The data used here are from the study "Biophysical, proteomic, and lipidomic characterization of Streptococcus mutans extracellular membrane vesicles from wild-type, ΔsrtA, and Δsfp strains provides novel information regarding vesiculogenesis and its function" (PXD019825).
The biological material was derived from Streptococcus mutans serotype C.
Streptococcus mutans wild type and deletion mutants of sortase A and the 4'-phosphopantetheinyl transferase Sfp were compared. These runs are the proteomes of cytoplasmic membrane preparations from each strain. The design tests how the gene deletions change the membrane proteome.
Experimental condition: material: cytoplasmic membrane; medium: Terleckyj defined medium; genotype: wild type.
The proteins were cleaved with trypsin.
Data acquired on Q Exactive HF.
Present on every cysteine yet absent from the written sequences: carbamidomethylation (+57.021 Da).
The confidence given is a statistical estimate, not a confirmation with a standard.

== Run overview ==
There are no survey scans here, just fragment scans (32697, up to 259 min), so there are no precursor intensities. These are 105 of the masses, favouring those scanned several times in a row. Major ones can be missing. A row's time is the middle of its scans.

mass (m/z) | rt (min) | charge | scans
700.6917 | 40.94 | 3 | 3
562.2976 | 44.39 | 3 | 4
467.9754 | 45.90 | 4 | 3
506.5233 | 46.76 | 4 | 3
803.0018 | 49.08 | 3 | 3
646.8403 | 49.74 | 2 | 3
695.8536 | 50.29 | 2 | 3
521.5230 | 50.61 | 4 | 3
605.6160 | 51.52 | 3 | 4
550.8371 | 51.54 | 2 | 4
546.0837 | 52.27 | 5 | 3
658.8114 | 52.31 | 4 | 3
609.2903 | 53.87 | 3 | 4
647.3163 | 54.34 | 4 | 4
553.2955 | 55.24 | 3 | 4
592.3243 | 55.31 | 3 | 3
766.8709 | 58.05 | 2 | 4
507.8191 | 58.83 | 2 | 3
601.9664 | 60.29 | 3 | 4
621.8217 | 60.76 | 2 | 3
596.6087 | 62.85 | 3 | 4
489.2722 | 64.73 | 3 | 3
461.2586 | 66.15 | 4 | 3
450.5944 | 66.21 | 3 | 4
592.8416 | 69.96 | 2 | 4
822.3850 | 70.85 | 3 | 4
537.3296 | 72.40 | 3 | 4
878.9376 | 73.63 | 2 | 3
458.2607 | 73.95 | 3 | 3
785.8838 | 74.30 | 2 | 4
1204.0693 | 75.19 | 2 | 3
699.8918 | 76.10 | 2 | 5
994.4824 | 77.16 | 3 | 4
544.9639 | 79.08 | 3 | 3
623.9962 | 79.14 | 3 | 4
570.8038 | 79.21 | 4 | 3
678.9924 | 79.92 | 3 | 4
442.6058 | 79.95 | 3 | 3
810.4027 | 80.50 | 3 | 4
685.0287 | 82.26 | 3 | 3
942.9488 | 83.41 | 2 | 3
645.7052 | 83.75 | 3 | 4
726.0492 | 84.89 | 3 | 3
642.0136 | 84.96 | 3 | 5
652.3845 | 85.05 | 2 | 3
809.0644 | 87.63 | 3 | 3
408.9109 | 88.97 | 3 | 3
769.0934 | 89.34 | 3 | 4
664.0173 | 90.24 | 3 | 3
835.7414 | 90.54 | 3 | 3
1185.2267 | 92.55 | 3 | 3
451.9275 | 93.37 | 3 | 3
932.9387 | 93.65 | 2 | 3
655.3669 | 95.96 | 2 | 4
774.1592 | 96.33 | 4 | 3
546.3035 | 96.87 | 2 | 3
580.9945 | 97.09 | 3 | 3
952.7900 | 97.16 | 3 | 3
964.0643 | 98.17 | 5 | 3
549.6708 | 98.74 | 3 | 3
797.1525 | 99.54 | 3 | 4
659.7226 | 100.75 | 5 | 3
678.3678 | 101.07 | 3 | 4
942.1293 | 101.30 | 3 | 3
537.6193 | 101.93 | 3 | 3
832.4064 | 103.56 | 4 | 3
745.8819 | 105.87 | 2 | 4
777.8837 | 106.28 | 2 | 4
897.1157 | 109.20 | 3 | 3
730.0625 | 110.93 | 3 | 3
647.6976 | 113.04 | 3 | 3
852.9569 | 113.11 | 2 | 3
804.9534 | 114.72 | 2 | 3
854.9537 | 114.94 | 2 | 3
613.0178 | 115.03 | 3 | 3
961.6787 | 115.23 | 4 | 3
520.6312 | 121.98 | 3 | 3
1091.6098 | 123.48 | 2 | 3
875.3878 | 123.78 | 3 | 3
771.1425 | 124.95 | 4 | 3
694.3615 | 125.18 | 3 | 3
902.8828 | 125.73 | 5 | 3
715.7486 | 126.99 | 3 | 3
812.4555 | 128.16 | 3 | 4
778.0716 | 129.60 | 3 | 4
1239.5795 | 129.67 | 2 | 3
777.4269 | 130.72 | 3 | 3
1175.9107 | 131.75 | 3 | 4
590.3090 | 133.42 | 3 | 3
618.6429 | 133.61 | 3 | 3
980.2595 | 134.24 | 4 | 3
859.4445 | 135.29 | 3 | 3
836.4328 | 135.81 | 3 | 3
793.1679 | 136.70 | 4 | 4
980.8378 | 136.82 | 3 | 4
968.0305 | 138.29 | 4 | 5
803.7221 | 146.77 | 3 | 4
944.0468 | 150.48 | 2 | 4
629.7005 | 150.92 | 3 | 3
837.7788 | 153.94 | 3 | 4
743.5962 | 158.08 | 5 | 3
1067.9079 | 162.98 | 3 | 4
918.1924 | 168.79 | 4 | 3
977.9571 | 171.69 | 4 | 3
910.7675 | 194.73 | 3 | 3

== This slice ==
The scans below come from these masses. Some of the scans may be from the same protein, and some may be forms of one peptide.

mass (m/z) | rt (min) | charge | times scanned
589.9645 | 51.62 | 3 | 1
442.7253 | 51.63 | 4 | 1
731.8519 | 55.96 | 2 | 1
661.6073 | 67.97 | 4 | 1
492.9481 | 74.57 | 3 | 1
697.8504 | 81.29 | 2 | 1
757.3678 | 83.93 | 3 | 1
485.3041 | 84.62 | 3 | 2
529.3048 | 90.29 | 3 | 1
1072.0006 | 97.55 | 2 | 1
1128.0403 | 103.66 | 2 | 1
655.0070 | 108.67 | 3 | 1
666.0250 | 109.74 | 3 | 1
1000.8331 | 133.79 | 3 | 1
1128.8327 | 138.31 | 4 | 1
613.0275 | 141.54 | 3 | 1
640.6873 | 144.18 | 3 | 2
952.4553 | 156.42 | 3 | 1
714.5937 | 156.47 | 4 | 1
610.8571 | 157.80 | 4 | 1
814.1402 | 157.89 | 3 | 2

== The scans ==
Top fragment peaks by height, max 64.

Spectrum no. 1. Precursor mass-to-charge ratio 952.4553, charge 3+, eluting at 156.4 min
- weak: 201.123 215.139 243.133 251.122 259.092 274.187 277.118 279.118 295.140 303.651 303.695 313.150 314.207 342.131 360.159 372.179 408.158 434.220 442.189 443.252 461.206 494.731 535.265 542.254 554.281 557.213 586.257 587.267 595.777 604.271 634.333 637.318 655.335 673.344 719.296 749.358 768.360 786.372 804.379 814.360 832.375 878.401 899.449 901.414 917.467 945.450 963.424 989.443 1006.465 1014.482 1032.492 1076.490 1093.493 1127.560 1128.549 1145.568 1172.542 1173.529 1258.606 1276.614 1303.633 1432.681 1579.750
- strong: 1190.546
Assignment: SIIEETMLDLMFEIPSQEDVTCVR - 0.99
From: ATP-dependent Clp protease ATP-binding subunit ClpX (clpX, Q8DUI0)
Explained peaks: b2 = 201.123 | IE-CO internal = 215.139 | IE internal = 243.133 | MF-CO internal = 251.122 | EE internal = 259.092 | y2 = 274.187 | FE internal = 277.118 | MF internal = 279.118 | PSQ-H2O internal = 295.140 | PSQ internal = 313.150 | b3 = 314.207 | MLD internal = 360.159 | IEE internal = 372.179 | MFE internal = 408.158 | y3 = 434.220 | b4 = 443.252 | TMLD internal = 461.206 | y8-H2O²⁺ = 494.731 | y4 = 535.265 | b5-H2O = 554.281 | y10-NH3²⁺ = 587.267 | y10²⁺ = 595.777 | y5 = 634.333 | b6-H2O = 655.335 | b6 = 673.344 | y6 = 749.358 | b7-H2O = 786.372 | b7 = 804.379 | y7 = 878.401 | b8-H2O = 899.449 | b8 = 917.467 | y8-NH3 = 989.443 | y8 = 1006.465 | b9-H2O = 1014.482 | b9 = 1032.492 | y9 = 1093.493 | b10-H2O = 1127.560 | b10 = 1145.568 | y10-H2O = 1172.542 | y10-NH3 = 1173.529 | y10 = 1190.546 | b11-H2O = 1258.606 | b11 = 1276.614 | y11 = 1303.633 | y12 = 1432.681 | y13 = 1579.750

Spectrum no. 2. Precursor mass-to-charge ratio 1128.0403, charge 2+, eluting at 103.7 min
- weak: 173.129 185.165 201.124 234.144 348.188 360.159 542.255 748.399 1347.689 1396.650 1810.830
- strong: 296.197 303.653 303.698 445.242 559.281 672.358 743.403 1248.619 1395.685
Assignment: ISIMDGDQFGSDFVAINPNSK - 0.99
From: Uncharacterized GST-like protein SMU_1296 (SMU_1296, Q8DTN7)
Explained peaks: a2 = 173.129 | b2 = 201.124 | y2 = 234.144 | b3-H2O = 296.197 | y3 = 348.188 | IMD internal = 360.159 | b4 = 445.242 | y5 = 559.281 | y7 = 743.403 | y12 = 1248.619 | y13 = 1395.685 | b17 = 1810.830

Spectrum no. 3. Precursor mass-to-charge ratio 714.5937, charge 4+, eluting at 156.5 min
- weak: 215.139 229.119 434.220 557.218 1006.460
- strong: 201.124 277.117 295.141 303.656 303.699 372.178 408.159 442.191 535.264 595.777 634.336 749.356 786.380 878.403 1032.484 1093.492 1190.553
The same neutral mass as scan 1, in a different charge state and at about the same time. Recurring here: scan 1's y4, y5, y6, y7, y8, y9, y10 and y10²⁺.
Assignment: SIIEETMLDLMFEIPSQEDVTCVR - 0.90
From: ATP-dependent Clp protease ATP-binding subunit ClpX (clpX, Q8DUI0)
Explained peaks: b2 = 201.124 | LD internal = 229.119 | FE internal = 277.117 | IEE internal = 372.178 | MFE internal = 408.159 | y3 = 434.220 | PSQE internal = 442.191 | y4 = 535.264 | PSQED internal = 557.218 | y10²⁺ = 595.777 | y5 = 634.336 | y6 = 749.356 | b7-H2O = 786.380 | y7 = 878.403 | y8 = 1006.460 | b9 = 1032.484 | y9 = 1093.492 | y10 = 1190.553

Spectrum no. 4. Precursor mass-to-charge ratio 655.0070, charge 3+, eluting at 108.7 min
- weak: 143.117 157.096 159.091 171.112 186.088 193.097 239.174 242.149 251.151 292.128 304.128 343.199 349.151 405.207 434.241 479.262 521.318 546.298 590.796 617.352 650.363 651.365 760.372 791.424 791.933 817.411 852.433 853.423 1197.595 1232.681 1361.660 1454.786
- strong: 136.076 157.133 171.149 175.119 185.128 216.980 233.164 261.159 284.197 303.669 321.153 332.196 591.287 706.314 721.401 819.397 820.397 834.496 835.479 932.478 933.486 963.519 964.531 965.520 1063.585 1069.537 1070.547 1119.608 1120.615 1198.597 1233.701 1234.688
Assignment: FLALGTYQHLLDWTER - 0.99
From: Uncharacterized GST-like protein SMU_1296 (SMU_1296, Q8DTN7)
Explained peaks: immonium Y = 136.076 | immonium W = 159.091 | y1 = 175.119 | a2 = 233.164 | ALG internal = 242.149 | b2 = 261.159 | b3 = 332.196 | ALGT internal = 343.199 | y3 = 405.207 | HLLD internal = 479.262 | y4 = 591.287 | y5 = 706.314 | y6 = 819.397 | y7 = 932.478 | y8 = 1069.537 | y9 = 1197.595
Further peaks fit a co-eluting peptide: IAVVGAGYIGVELAEAFKR (3+), giving b2 = 185.128 | b3 = 284.197 | y4 = 521.318 | y5 = 650.363 | y6 = 721.401 | y8 = 963.519 | y10 = 1119.608

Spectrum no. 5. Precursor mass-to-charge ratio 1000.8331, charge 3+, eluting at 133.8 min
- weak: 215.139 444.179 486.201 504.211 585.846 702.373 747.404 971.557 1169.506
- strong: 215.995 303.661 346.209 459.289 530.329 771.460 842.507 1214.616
Assignment: QYQTLLSYDGVELEFDQEALQAIAQK - 0.90
From: ATP-dependent Clp protease ATP-binding subunit ClpX (clpX, Q8DUI0)
Explained peaks: TL internal = 215.139 | y3 = 346.209 | y4 = 459.289 | b4-NH3 = 504.211 | y5 = 530.329 | b6 = 747.404 | y7 = 771.460 | y8 = 842.507 | y9 = 971.557 | y11 = 1214.616

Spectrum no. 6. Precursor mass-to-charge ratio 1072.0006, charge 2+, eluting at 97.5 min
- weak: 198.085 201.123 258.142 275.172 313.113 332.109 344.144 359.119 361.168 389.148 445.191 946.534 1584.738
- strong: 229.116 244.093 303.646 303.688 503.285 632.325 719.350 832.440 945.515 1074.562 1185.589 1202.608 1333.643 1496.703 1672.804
Assignment: IDDQSSYMQEIISEDIQK selected as M+1 - 0.99
From: ATP-dependent Clp protease ATP-binding subunit ClpX (clpX, Q8DUI0)
Explained peaks: a2 = 201.123 | b2 = 229.116 | DQ internal = 244.093 | y2-NH3 = 258.142 | y2 = 275.172 | SED internal = 332.109 | b3 = 344.144 | DDQ internal = 359.119 | MQE internal = 389.148 | ISED internal = 445.191 | y4 = 503.285 | y5 = 632.325 | y6 = 719.350 | y7 = 832.440 | y8 = 945.515 | y9 = 1074.562 | y10-NH3 = 1185.589 | y10 = 1202.608 | y11 = 1333.643 | y12 = 1496.703

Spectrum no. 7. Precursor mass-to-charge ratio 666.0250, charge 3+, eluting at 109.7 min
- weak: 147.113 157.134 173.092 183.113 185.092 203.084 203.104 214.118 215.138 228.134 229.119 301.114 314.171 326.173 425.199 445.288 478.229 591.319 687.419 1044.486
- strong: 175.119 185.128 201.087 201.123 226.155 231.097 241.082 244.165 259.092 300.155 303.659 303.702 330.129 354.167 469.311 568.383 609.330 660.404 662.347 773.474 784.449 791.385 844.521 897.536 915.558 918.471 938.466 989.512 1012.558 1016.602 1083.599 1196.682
Assignment: EELAEEVLADLSEVPKPK - 0.90
From: ATP-dependent Clp protease ATP-binding subunit ClpX (clpX, Q8DUI0)
Explained peaks: y1 = 147.113 | y2-H2O = 226.155 | a2 = 231.097 | b2-H2O = 241.082 | y2 = 244.165 | b2 = 259.092 | LAD internal = 300.155 | ELA internal = 314.171 | AEE internal = 330.129 | b3-H2O = 354.167 | b4-H2O = 425.199 | y4 = 469.311 | y5 = 568.383 | y7 = 784.449 | y8 = 897.536 | y9 = 1012.558 | y10 = 1083.599 | y11 = 1196.682
Further peaks fit a co-eluting peptide: TTLTAAITTVLAR (2+), giving y1 = 175.119 | b2 = 203.104 | y6 = 660.404 | y8 = 844.521 | y9 = 915.558 | y10 = 1016.602

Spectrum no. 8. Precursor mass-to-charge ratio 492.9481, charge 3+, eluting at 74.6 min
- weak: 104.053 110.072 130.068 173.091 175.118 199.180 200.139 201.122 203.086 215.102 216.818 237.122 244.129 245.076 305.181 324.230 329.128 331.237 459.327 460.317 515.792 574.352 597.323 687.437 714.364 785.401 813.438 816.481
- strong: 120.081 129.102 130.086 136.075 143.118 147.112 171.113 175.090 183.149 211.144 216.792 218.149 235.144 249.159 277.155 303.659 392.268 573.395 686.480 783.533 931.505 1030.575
Assignment: GIIYVDEIDKIAK - 0.99
From: ATP-dependent Clp protease ATP-binding subunit ClpX (clpX, Q8DUI0)
Explained peaks: y1-H2O = 129.102 | y1-NH3 = 130.086 | immonium Y = 136.075 | a2 = 143.118 | y1 = 147.112 | b2 = 171.113 | y2-H2O = 200.139 | y2-NH3 = 201.122 | VD internal = 215.102 | y2 = 218.149 | DK internal = 244.129 | DE internal = 245.076 | IY-CO internal = 249.159 | IY internal = 277.155 | y3 = 331.237 | y4 = 459.327 | y9²⁺ = 515.792 | y5 = 574.352 | y10²⁺ = 597.323 | y6 = 687.437 | y7 = 816.481 | y8 = 931.505 | y9 = 1030.575

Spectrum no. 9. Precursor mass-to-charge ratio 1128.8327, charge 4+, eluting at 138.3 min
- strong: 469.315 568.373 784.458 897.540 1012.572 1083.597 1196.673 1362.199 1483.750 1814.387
Assignment: IIAGNGVFICNECVELSQEIIREELAEEVLADLSEVPKPK selected as M+1 - 0.35 / IIAGN[+0.9840]GVFICNECVELSQEIIREELAEEVLADLSEVPKPK - 0.10 / IIAGNGVFICN[+0.9840]ECVELSQEIIREELAEEVLADLSEVPKPK - 0.10
The extra dalton could be deamidation or an isotope peak.
From: ATP-dependent Clp protease ATP-binding subunit ClpX (clpX, Q8DUI0), if the peptide is right
Explained peaks (top candidate): y4 = 469.315 | y5 = 568.373 | y7 = 784.458 | y8 = 897.540 | y9 = 1012.572 | y10 = 1083.597 | y11 = 1196.673

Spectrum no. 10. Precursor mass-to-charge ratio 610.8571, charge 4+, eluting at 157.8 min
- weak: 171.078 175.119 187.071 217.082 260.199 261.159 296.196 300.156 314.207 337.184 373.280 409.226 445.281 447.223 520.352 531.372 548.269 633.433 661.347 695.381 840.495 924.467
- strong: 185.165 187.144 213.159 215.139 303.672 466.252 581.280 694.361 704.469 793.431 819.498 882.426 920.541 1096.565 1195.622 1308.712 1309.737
Assignment: IVTIDAARPLEEVITDALFIIK - 0.99
From: Thymidylate kinase (tmk, Q8DSU6)
Explained peaks: a2 = 185.165 | y3²⁺ = 187.144 | b2 = 213.159 | TI internal = 215.139 | TD internal = 217.082 | y2 = 260.199 | LF internal = 261.159 | b3-H2O = 296.196 | b3 = 314.207 | y3 = 373.280 | ALFI internal = 445.281 | DALF internal = 447.223 | y4 = 520.352 | y5 = 633.433 | y6 = 704.469 | y7 = 819.498 | b8 = 840.495 | y8 = 920.541 | b12 = 1308.712
Further peaks fit a co-eluting peptide: EGLMTTIHAYTGDQMVLDGPHR (4+), giving y1 = 175.119 | b2 = 187.071 | b3 = 300.156 | y4 = 466.252 | y5 = 581.280 | y6 = 694.361 | y7 = 793.431 | y8 = 924.467

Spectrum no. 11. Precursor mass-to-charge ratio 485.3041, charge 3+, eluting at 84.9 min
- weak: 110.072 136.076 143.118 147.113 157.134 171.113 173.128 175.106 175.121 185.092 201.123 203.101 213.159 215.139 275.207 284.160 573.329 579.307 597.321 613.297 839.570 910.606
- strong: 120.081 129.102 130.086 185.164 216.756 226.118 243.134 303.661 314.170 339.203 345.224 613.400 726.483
Assignment: TTVLEAILPQLKK - 0.99
From: Thymidylate kinase (tmk, Q8DSU6)
Explained peaks: y1-H2O = 129.102 | y1-NH3 = 130.086 | y1 = 147.113 | a2 = 175.106 | b2-H2O = 185.092 | b2 = 203.101 | y2 = 275.207 | b3-H2O = 284.160 | LEA internal = 314.170 | LPQ internal = 339.203 | b6-H2O = 597.321 | y5 = 613.400 | y6 = 726.483 | y7 = 839.570 | y8 = 910.606

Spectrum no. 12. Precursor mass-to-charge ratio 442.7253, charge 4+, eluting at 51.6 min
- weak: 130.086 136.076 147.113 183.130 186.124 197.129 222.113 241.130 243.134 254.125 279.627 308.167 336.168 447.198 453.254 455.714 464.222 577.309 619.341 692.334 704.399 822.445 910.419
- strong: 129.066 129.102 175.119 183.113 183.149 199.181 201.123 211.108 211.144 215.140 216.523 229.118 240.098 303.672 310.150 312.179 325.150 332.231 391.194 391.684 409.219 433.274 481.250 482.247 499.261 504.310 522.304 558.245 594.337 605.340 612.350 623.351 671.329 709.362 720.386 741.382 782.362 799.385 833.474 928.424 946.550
Assignment: EVNRLDLEQLDMHR - 0.99
From: Thymidylate kinase (tmk, Q8DSU6)
Explained peaks: y1 = 175.119 | a2 = 201.123 | b2-H2O = 211.108 | LE-CO internal = 215.140 | y3²⁺ = 222.113 | b2 = 229.118 | b4-H2O²⁺ = 241.130 | LE internal = 243.134 | y4²⁺ = 279.627 | y7³⁺ = 310.150 | y2 = 312.179 | b3-H2O = 325.150 | y5²⁺ = 336.168 | y6-H2O²⁺ = 391.194 | y6-NH3²⁺ = 391.684 | y7-H2O²⁺ = 455.714 | b4-H2O = 481.250 | b4 = 499.261 | y4 = 558.245 | b5-H2O = 594.337 | b5 = 612.350 | y5 = 671.329 | b6-H2O = 709.362 | y6-NH3 = 782.362 | y6 = 799.385 | b7-H2O = 822.445 | y7-H2O = 910.419 | y7 = 928.424
Further peaks fit a co-eluting peptide: TAHVITVPLITDATGKK (4+), giving y1 = 147.113 | y3 = 332.231 | b4 = 409.219 | y4 = 433.274 | b5 = 522.304 | y6 = 619.341 | b6 = 623.351 | y7 = 720.386 | y8 = 833.474

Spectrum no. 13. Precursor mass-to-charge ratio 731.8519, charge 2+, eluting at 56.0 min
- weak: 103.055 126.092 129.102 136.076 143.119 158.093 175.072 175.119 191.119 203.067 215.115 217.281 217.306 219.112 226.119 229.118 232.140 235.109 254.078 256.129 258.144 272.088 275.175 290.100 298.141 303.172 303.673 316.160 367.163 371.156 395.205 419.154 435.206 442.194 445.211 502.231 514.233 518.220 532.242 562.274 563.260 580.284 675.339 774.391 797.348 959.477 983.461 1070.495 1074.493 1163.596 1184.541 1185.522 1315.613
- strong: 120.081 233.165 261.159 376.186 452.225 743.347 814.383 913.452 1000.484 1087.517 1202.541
Assignment: FIDSSVAYQGYGR - 0.99
From: Thymidylate kinase (tmk, Q8DSU6)
Explained peaks: immonium F = 120.081 | immonium Y = 136.076 | y1-NH3 = 158.093 | SS internal = 175.072 | y1 = 175.119 | DS internal = 203.067 | y2-NH3 = 215.115 | ID internal = 229.118 | y2 = 232.140 | a2 = 233.165 | AY internal = 235.109 | SVA internal = 258.144 | b2 = 261.159 | DSS-H2O internal = 272.088 | DSS internal = 290.100 | b3 = 376.186 | y3 = 395.205 | b4-H2O = 445.211 | y4 = 452.225 | b5-H2O = 532.242 | y5-NH3 = 563.260 | y5 = 580.284 | y6 = 743.347 | y7 = 814.383 | y8 = 913.452 | y9-NH3 = 983.461 | y9 = 1000.484 | y10-NH3 = 1070.495 | y10 = 1087.517 | y11-H2O = 1184.541 | y11-NH3 = 1185.522 | y11 = 1202.541

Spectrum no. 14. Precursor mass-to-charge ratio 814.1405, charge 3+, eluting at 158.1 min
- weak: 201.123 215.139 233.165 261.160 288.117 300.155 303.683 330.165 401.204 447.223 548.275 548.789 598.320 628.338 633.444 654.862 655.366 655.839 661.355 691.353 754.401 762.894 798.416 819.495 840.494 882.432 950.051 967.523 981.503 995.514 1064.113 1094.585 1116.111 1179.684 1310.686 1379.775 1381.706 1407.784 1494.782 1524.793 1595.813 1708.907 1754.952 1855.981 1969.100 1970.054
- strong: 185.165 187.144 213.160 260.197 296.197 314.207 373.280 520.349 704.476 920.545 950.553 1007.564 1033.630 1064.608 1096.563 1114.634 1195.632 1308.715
The same neutral mass as scan 10, at another charge and at about the same time. Shared peaks include scan 10's b12, y2, y3, y3²⁺, y4, y6, y7 and y8.
Assignment: IVTIDAARPLEEVITDALFIIK - 0.99
From: Thymidylate kinase (tmk, Q8DSU6)
Explained peaks: a2 = 185.165 | y3²⁺ = 187.144 | VT internal = 201.123 | b2 = 213.160 | TI internal = 215.139 | LF-CO internal = 233.165 | y2 = 260.197 | LF internal = 261.160 | TDA internal = 288.117 | b3-H2O = 296.197 | IDA internal = 300.155 | b3 = 314.207 | TID internal = 330.165 | y3 = 373.280 | TIDA internal = 401.204 | DALF internal = 447.223 | y4 = 520.349 | b12²⁺ = 654.862 | b12²⁺ iso1 = 655.366 | y6 = 704.476 | y7 = 819.495 | b8 = 840.494 | y8 = 920.545 | y17²⁺ = 950.051 | y17²⁺ iso1 = 950.553 | y18²⁺ = 1007.564 | y9 = 1033.630 | y19²⁺ = 1064.113 | y19²⁺ iso1 = 1064.608 | y20²⁺ = 1114.634 | b12 = 1308.715 | b13 = 1407.784

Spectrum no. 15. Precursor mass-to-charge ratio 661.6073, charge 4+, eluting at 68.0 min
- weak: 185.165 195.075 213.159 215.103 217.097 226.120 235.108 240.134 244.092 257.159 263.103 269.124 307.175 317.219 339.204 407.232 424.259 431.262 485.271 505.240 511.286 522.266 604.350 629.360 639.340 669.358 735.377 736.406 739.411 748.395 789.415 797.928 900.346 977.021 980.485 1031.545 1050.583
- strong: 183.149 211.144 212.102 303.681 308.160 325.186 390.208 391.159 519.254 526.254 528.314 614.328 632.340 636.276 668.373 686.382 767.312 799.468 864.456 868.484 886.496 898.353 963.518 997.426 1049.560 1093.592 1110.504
Assignment: FDQKLPQGDKPLQVYSLGTPNGLK - 0.99
From: Uncharacterized GST-like protein SMU_1296 (SMU_1296, Q8DTN7)
Explained peaks: LP-CO internal = 183.149 | LP internal = 211.144 | PQ internal = 226.120 | a2 = 235.108 | DQ internal = 244.092 | QK internal = 257.159 | b2 = 263.103 | PNG internal = 269.124 | b5-NH3²⁺ = 308.160 | y3 = 317.219 | LPQ internal = 339.204 | b3 = 391.159 | y4 = 431.262 | DQKL internal = 485.271 | y5-NH3 = 511.286 | b4 = 519.254 | y5 = 528.314 | b5-H2O = 614.328 | y6 = 629.360 | b5 = 632.340 | y7-H2O = 668.373 | y7-NH3 = 669.358 | y7 = 686.382 | b13²⁺ = 748.395 | b14-NH3²⁺ = 789.415 | b14²⁺ = 797.928 | y8 = 799.468 | y9-H2O = 868.484 | y9 = 886.496 | y10-H2O = 1031.545 | y10 = 1049.560
Further peaks fit a co-eluting peptide: NPIVMMMDSGAR (2+), giving b2 = 212.102 | b3 = 325.186 | y4 = 390.208 | y6 = 636.276 | y7 = 767.312 | y8 = 898.353 | y9 = 997.426 | y10 = 1110.504

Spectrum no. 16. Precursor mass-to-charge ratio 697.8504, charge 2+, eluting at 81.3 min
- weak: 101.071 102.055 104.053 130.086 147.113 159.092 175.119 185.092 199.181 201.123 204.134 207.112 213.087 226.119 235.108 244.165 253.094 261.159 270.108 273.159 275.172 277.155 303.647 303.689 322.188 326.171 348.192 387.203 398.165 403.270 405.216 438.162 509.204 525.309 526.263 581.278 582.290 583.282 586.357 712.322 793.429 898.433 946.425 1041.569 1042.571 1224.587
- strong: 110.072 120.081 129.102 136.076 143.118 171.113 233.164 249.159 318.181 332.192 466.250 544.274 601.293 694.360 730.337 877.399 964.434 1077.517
Assignment: GIFISFEGPDGAGK - 0.99
From: Thymidylate kinase (tmk, Q8DSU6)
Explained peaks: immonium E = 102.055 | immonium F = 120.081 | y1-H2O = 129.102 | y1-NH3 = 130.086 | a2 = 143.118 | y1 = 147.113 | b2 = 171.113 | PD-CO internal = 185.092 | IS internal = 201.123 | y2 = 204.134 | SF-CO internal = 207.112 | PD internal = 213.087 | IF-CO internal = 233.164 | SF internal = 235.108 | IF internal = 261.159 | GPD internal = 270.108 | y3 = 275.172 | b3 = 318.181 | y4 = 332.192 | FIS internal = 348.192 | PDGAG internal = 398.165 | y6-H2O = 526.263 | y6 = 544.274 | y7-H2O = 583.282 | y7 = 601.293 | y8-H2O = 712.322 | y8 = 730.337 | y9 = 877.399 | y10-H2O = 946.425 | y10 = 964.434 | y11 = 1077.517 | y12 = 1224.587
Further peaks fit a co-eluting peptide: ALHDNFSIKEGLM[+15.9949]TTIHAYTGDQMVLDGPHR (5+), giving y1 = 175.119 | b3 = 322.188 | y4 = 466.250 | y5 = 581.278 | y6 = 694.360 | y7 = 793.429

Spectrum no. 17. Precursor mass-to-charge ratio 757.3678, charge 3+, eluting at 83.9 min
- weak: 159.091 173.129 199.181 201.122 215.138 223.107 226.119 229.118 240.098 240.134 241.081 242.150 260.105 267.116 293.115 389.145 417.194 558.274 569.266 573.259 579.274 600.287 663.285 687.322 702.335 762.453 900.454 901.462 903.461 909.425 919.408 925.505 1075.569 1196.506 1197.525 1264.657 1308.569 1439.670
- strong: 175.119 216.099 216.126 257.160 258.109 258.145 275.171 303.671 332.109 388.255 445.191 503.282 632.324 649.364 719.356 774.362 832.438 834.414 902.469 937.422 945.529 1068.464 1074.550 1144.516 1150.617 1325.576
Assignment: KIDDQSSYMQEIISEDIQK - 0.99
From: ATP-dependent Clp protease ATP-binding subunit ClpX (clpX, Q8DUI0)
Explained peaks: IS-CO internal = 173.129 | IS internal = 201.122 | QS internal = 216.099 | ID internal = 229.118 | QE-H2O internal = 240.098 | IQ internal = 242.150 | y2-H2O = 257.160 | QE internal = 258.109 | y2-NH3 = 258.145 | MQ internal = 260.105 | y2 = 275.171 | SED internal = 332.109 | y3 = 388.255 | ISED internal = 445.191 | y4 = 503.282 | y5 = 632.324 | b11²⁺ = 663.285 | b6 = 687.322 | y6-NH3 = 702.335 | y6 = 719.356 | b7 = 774.362 | y7 = 832.438 | a8 = 909.425 | b8-H2O = 919.408 | b8 = 937.422 | y8 = 945.529 | b9 = 1068.464 | b11 = 1325.576

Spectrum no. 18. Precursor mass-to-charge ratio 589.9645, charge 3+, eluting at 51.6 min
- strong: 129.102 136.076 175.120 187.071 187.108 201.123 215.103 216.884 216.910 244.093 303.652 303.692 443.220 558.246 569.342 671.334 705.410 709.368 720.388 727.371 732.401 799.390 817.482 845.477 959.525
Same neutral mass as scan 12, at another charge and at about the same time. Shared peaks include scan 12's y1, y4, y5 and y6.
Assignment: EVNRLDLEQLDMHR - 0.90
From: Thymidylate kinase (tmk, Q8DSU6)
Explained peaks: y1 = 175.120 | a2 = 201.123 | y3 = 443.220 | y4 = 558.246 | y5 = 671.334 | b6-H2O = 709.368 | b6 = 727.371 | y6 = 799.390

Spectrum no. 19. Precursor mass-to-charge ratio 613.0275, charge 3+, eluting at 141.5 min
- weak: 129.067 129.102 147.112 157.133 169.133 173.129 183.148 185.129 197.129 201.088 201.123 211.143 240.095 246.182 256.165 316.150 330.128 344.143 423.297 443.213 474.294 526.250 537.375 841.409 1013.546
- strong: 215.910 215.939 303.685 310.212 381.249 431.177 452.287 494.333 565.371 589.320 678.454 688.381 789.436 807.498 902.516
Assignment: LPVLAALEQLTVDDLVK - 0.99
From: ATP-dependent Clp protease ATP-binding subunit ClpX (clpX, Q8DUI0)
Explained peaks: y1-H2O = 129.102 | y1 = 147.112 | LA-CO internal = 157.133 | PV-CO internal = 169.133 | TV-CO internal = 173.129 | a2 = 183.148 | LA internal = 185.129 | PV internal = 197.129 | TV internal = 201.123 | b2 = 211.143 | y2 = 246.182 | LAA internal = 256.165 | b3 = 310.212 | TVD internal = 316.150 | VDD internal = 330.128 | DDL internal = 344.143 | PVLA internal = 381.249 | b4 = 423.297 | TVDD internal = 431.177 | VDDL internal = 443.213 | PVLAA internal = 452.287 | y4 = 474.294 | b5 = 494.333 | a6 = 537.375 | b6 = 565.371 | y5 = 589.320 | b7 = 678.454 | y6 = 688.381 | y7 = 789.436 | b8 = 807.498 | y8 = 902.516 | y9-NH3 = 1013.546

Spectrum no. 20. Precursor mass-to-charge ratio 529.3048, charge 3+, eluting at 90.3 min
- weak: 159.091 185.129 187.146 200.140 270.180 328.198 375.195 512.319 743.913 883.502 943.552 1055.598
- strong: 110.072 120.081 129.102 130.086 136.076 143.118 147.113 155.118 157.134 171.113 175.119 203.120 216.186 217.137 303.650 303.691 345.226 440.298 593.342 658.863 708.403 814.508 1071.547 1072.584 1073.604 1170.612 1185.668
Assignment: VAVMLEELRELGVK - 0.99
From: Uncharacterized GST-like protein SMU_1296 (SMU_1296, Q8DTN7)
Explained peaks: y1-H2O = 129.102 | y1-NH3 = 130.086 | a2 = 143.118 | y1 = 147.113 | b2 = 171.113 | b3 = 270.180 | LREL internal = 512.319 | y10²⁺ = 593.342 | y11²⁺ = 658.863 | y12²⁺ = 708.403 | y13²⁺ = 743.913 | y7 = 814.508 | y8 = 943.552 | y9 = 1072.584 | b10 = 1170.612 | y10 = 1185.668

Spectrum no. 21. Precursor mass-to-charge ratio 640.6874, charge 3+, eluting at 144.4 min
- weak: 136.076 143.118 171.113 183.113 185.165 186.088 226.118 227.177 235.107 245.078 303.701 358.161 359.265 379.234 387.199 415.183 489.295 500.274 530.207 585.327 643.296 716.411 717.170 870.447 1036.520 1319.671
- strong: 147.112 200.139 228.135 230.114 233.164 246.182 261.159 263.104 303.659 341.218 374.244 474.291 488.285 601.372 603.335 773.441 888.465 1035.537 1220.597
Assignment: NILFIVGGAFDGIEDIVK - 0.99
From: ATP-dependent Clp protease ATP-binding subunit ClpX (clpX, Q8DUI0)
Explained peaks: GI-CO internal = 143.118 | y1 = 147.112 | GI internal = 171.113 | GGA internal = 186.088 | a2 = 200.139 | IL internal = 227.177 | b2 = 228.135 | LF-CO internal = 233.164 | FD-CO internal = 235.107 | ED internal = 245.078 | y2 = 246.182 | LF internal = 261.159 | FD internal = 263.104 | b3 = 341.218 | IED internal = 358.161 | y3 = 359.265 | ILF internal = 374.244 | DGIE internal = 415.183 | y4 = 474.291 | b4 = 488.285 | y5-H2O = 585.327 | b5 = 601.372 | y5 = 603.335 | y6 = 716.411 | y7 = 773.441 | y8-H2O = 870.447 | y8 = 888.465 | y9 = 1035.537 | y12 = 1220.597 | y13 = 1319.671

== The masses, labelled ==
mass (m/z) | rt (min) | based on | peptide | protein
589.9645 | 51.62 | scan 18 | EVNRLDLEQLDMHR | tmk
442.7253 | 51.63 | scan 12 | EVNRLDLEQLDMHR | tmk
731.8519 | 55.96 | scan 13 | FIDSSVAYQGYGR | tmk
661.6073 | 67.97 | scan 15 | FDQKLPQGDKPLQVYSLGTPNGLK | SMU_1296
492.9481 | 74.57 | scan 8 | GIIYVDEIDKIAK | clpX
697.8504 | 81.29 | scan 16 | GIFISFEGPDGAGK | tmk
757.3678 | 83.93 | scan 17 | KIDDQSSYMQEIISEDIQK | clpX
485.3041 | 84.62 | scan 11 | TTVLEAILPQLKK | tmk
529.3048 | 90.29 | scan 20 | VAVMLEELRELGVK | SMU_1296
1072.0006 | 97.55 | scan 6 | IDDQSSYMQEIISEDIQK selected as M+1 | clpX
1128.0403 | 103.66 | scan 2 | ISIMDGDQFGSDFVAINPNSK | SMU_1296
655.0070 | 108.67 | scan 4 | FLALGTYQHLLDWTER | SMU_1296
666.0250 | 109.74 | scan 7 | EELAEEVLADLSEVPKPK | clpX
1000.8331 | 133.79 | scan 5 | QYQTLLSYDGVELEFDQEALQAIAQK | clpX
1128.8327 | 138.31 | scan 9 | IIAGNGVFICNECVELSQEIIREELAEEVLADLSEVPKPK selected as M+1 (only a guess) | clpX, if the peptide is right
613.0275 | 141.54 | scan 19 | LPVLAALEQLTVDDLVK | clpX
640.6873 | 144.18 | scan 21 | NILFIVGGAFDGIEDIVK | clpX
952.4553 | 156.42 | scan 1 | SIIEETMLDLMFEIPSQEDVTCVR | clpX
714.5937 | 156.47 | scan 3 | SIIEETMLDLMFEIPSQEDVTCVR | clpX
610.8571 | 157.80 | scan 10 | IVTIDAARPLEEVITDALFIIK | tmk
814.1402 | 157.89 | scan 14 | IVTIDAARPLEEVITDALFIIK | tmk

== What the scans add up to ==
- Scans 1, 3, 5, 6, 7, 8, 17, 19 and 21: 8 peptides of ATP-dependent Clp protease ATP-binding subunit ClpX (clpX, Q8DUI0). These scans cover residues 48-65, 178-190, 241-258, 274-292, 303-319, 331-356 and 369-392 of its 410 residues. Scan 9 may belong here too.
- Scans 2, 4, 15 and 20: 4 peptides of Uncharacterized GST-like protein SMU_1296 (SMU_1296, Q8DTN7). These scans cover residues 32-69, 78-98 and 229-244 of its 263 residues.
- Scans 10, 11, 12, 13, 14, 16 and 18: 5 peptides of Thymidylate kinase (tmk, Q8DSU6). These scans cover residues 4-30, 99-111, 155-168 and 185-206 of its 212 residues.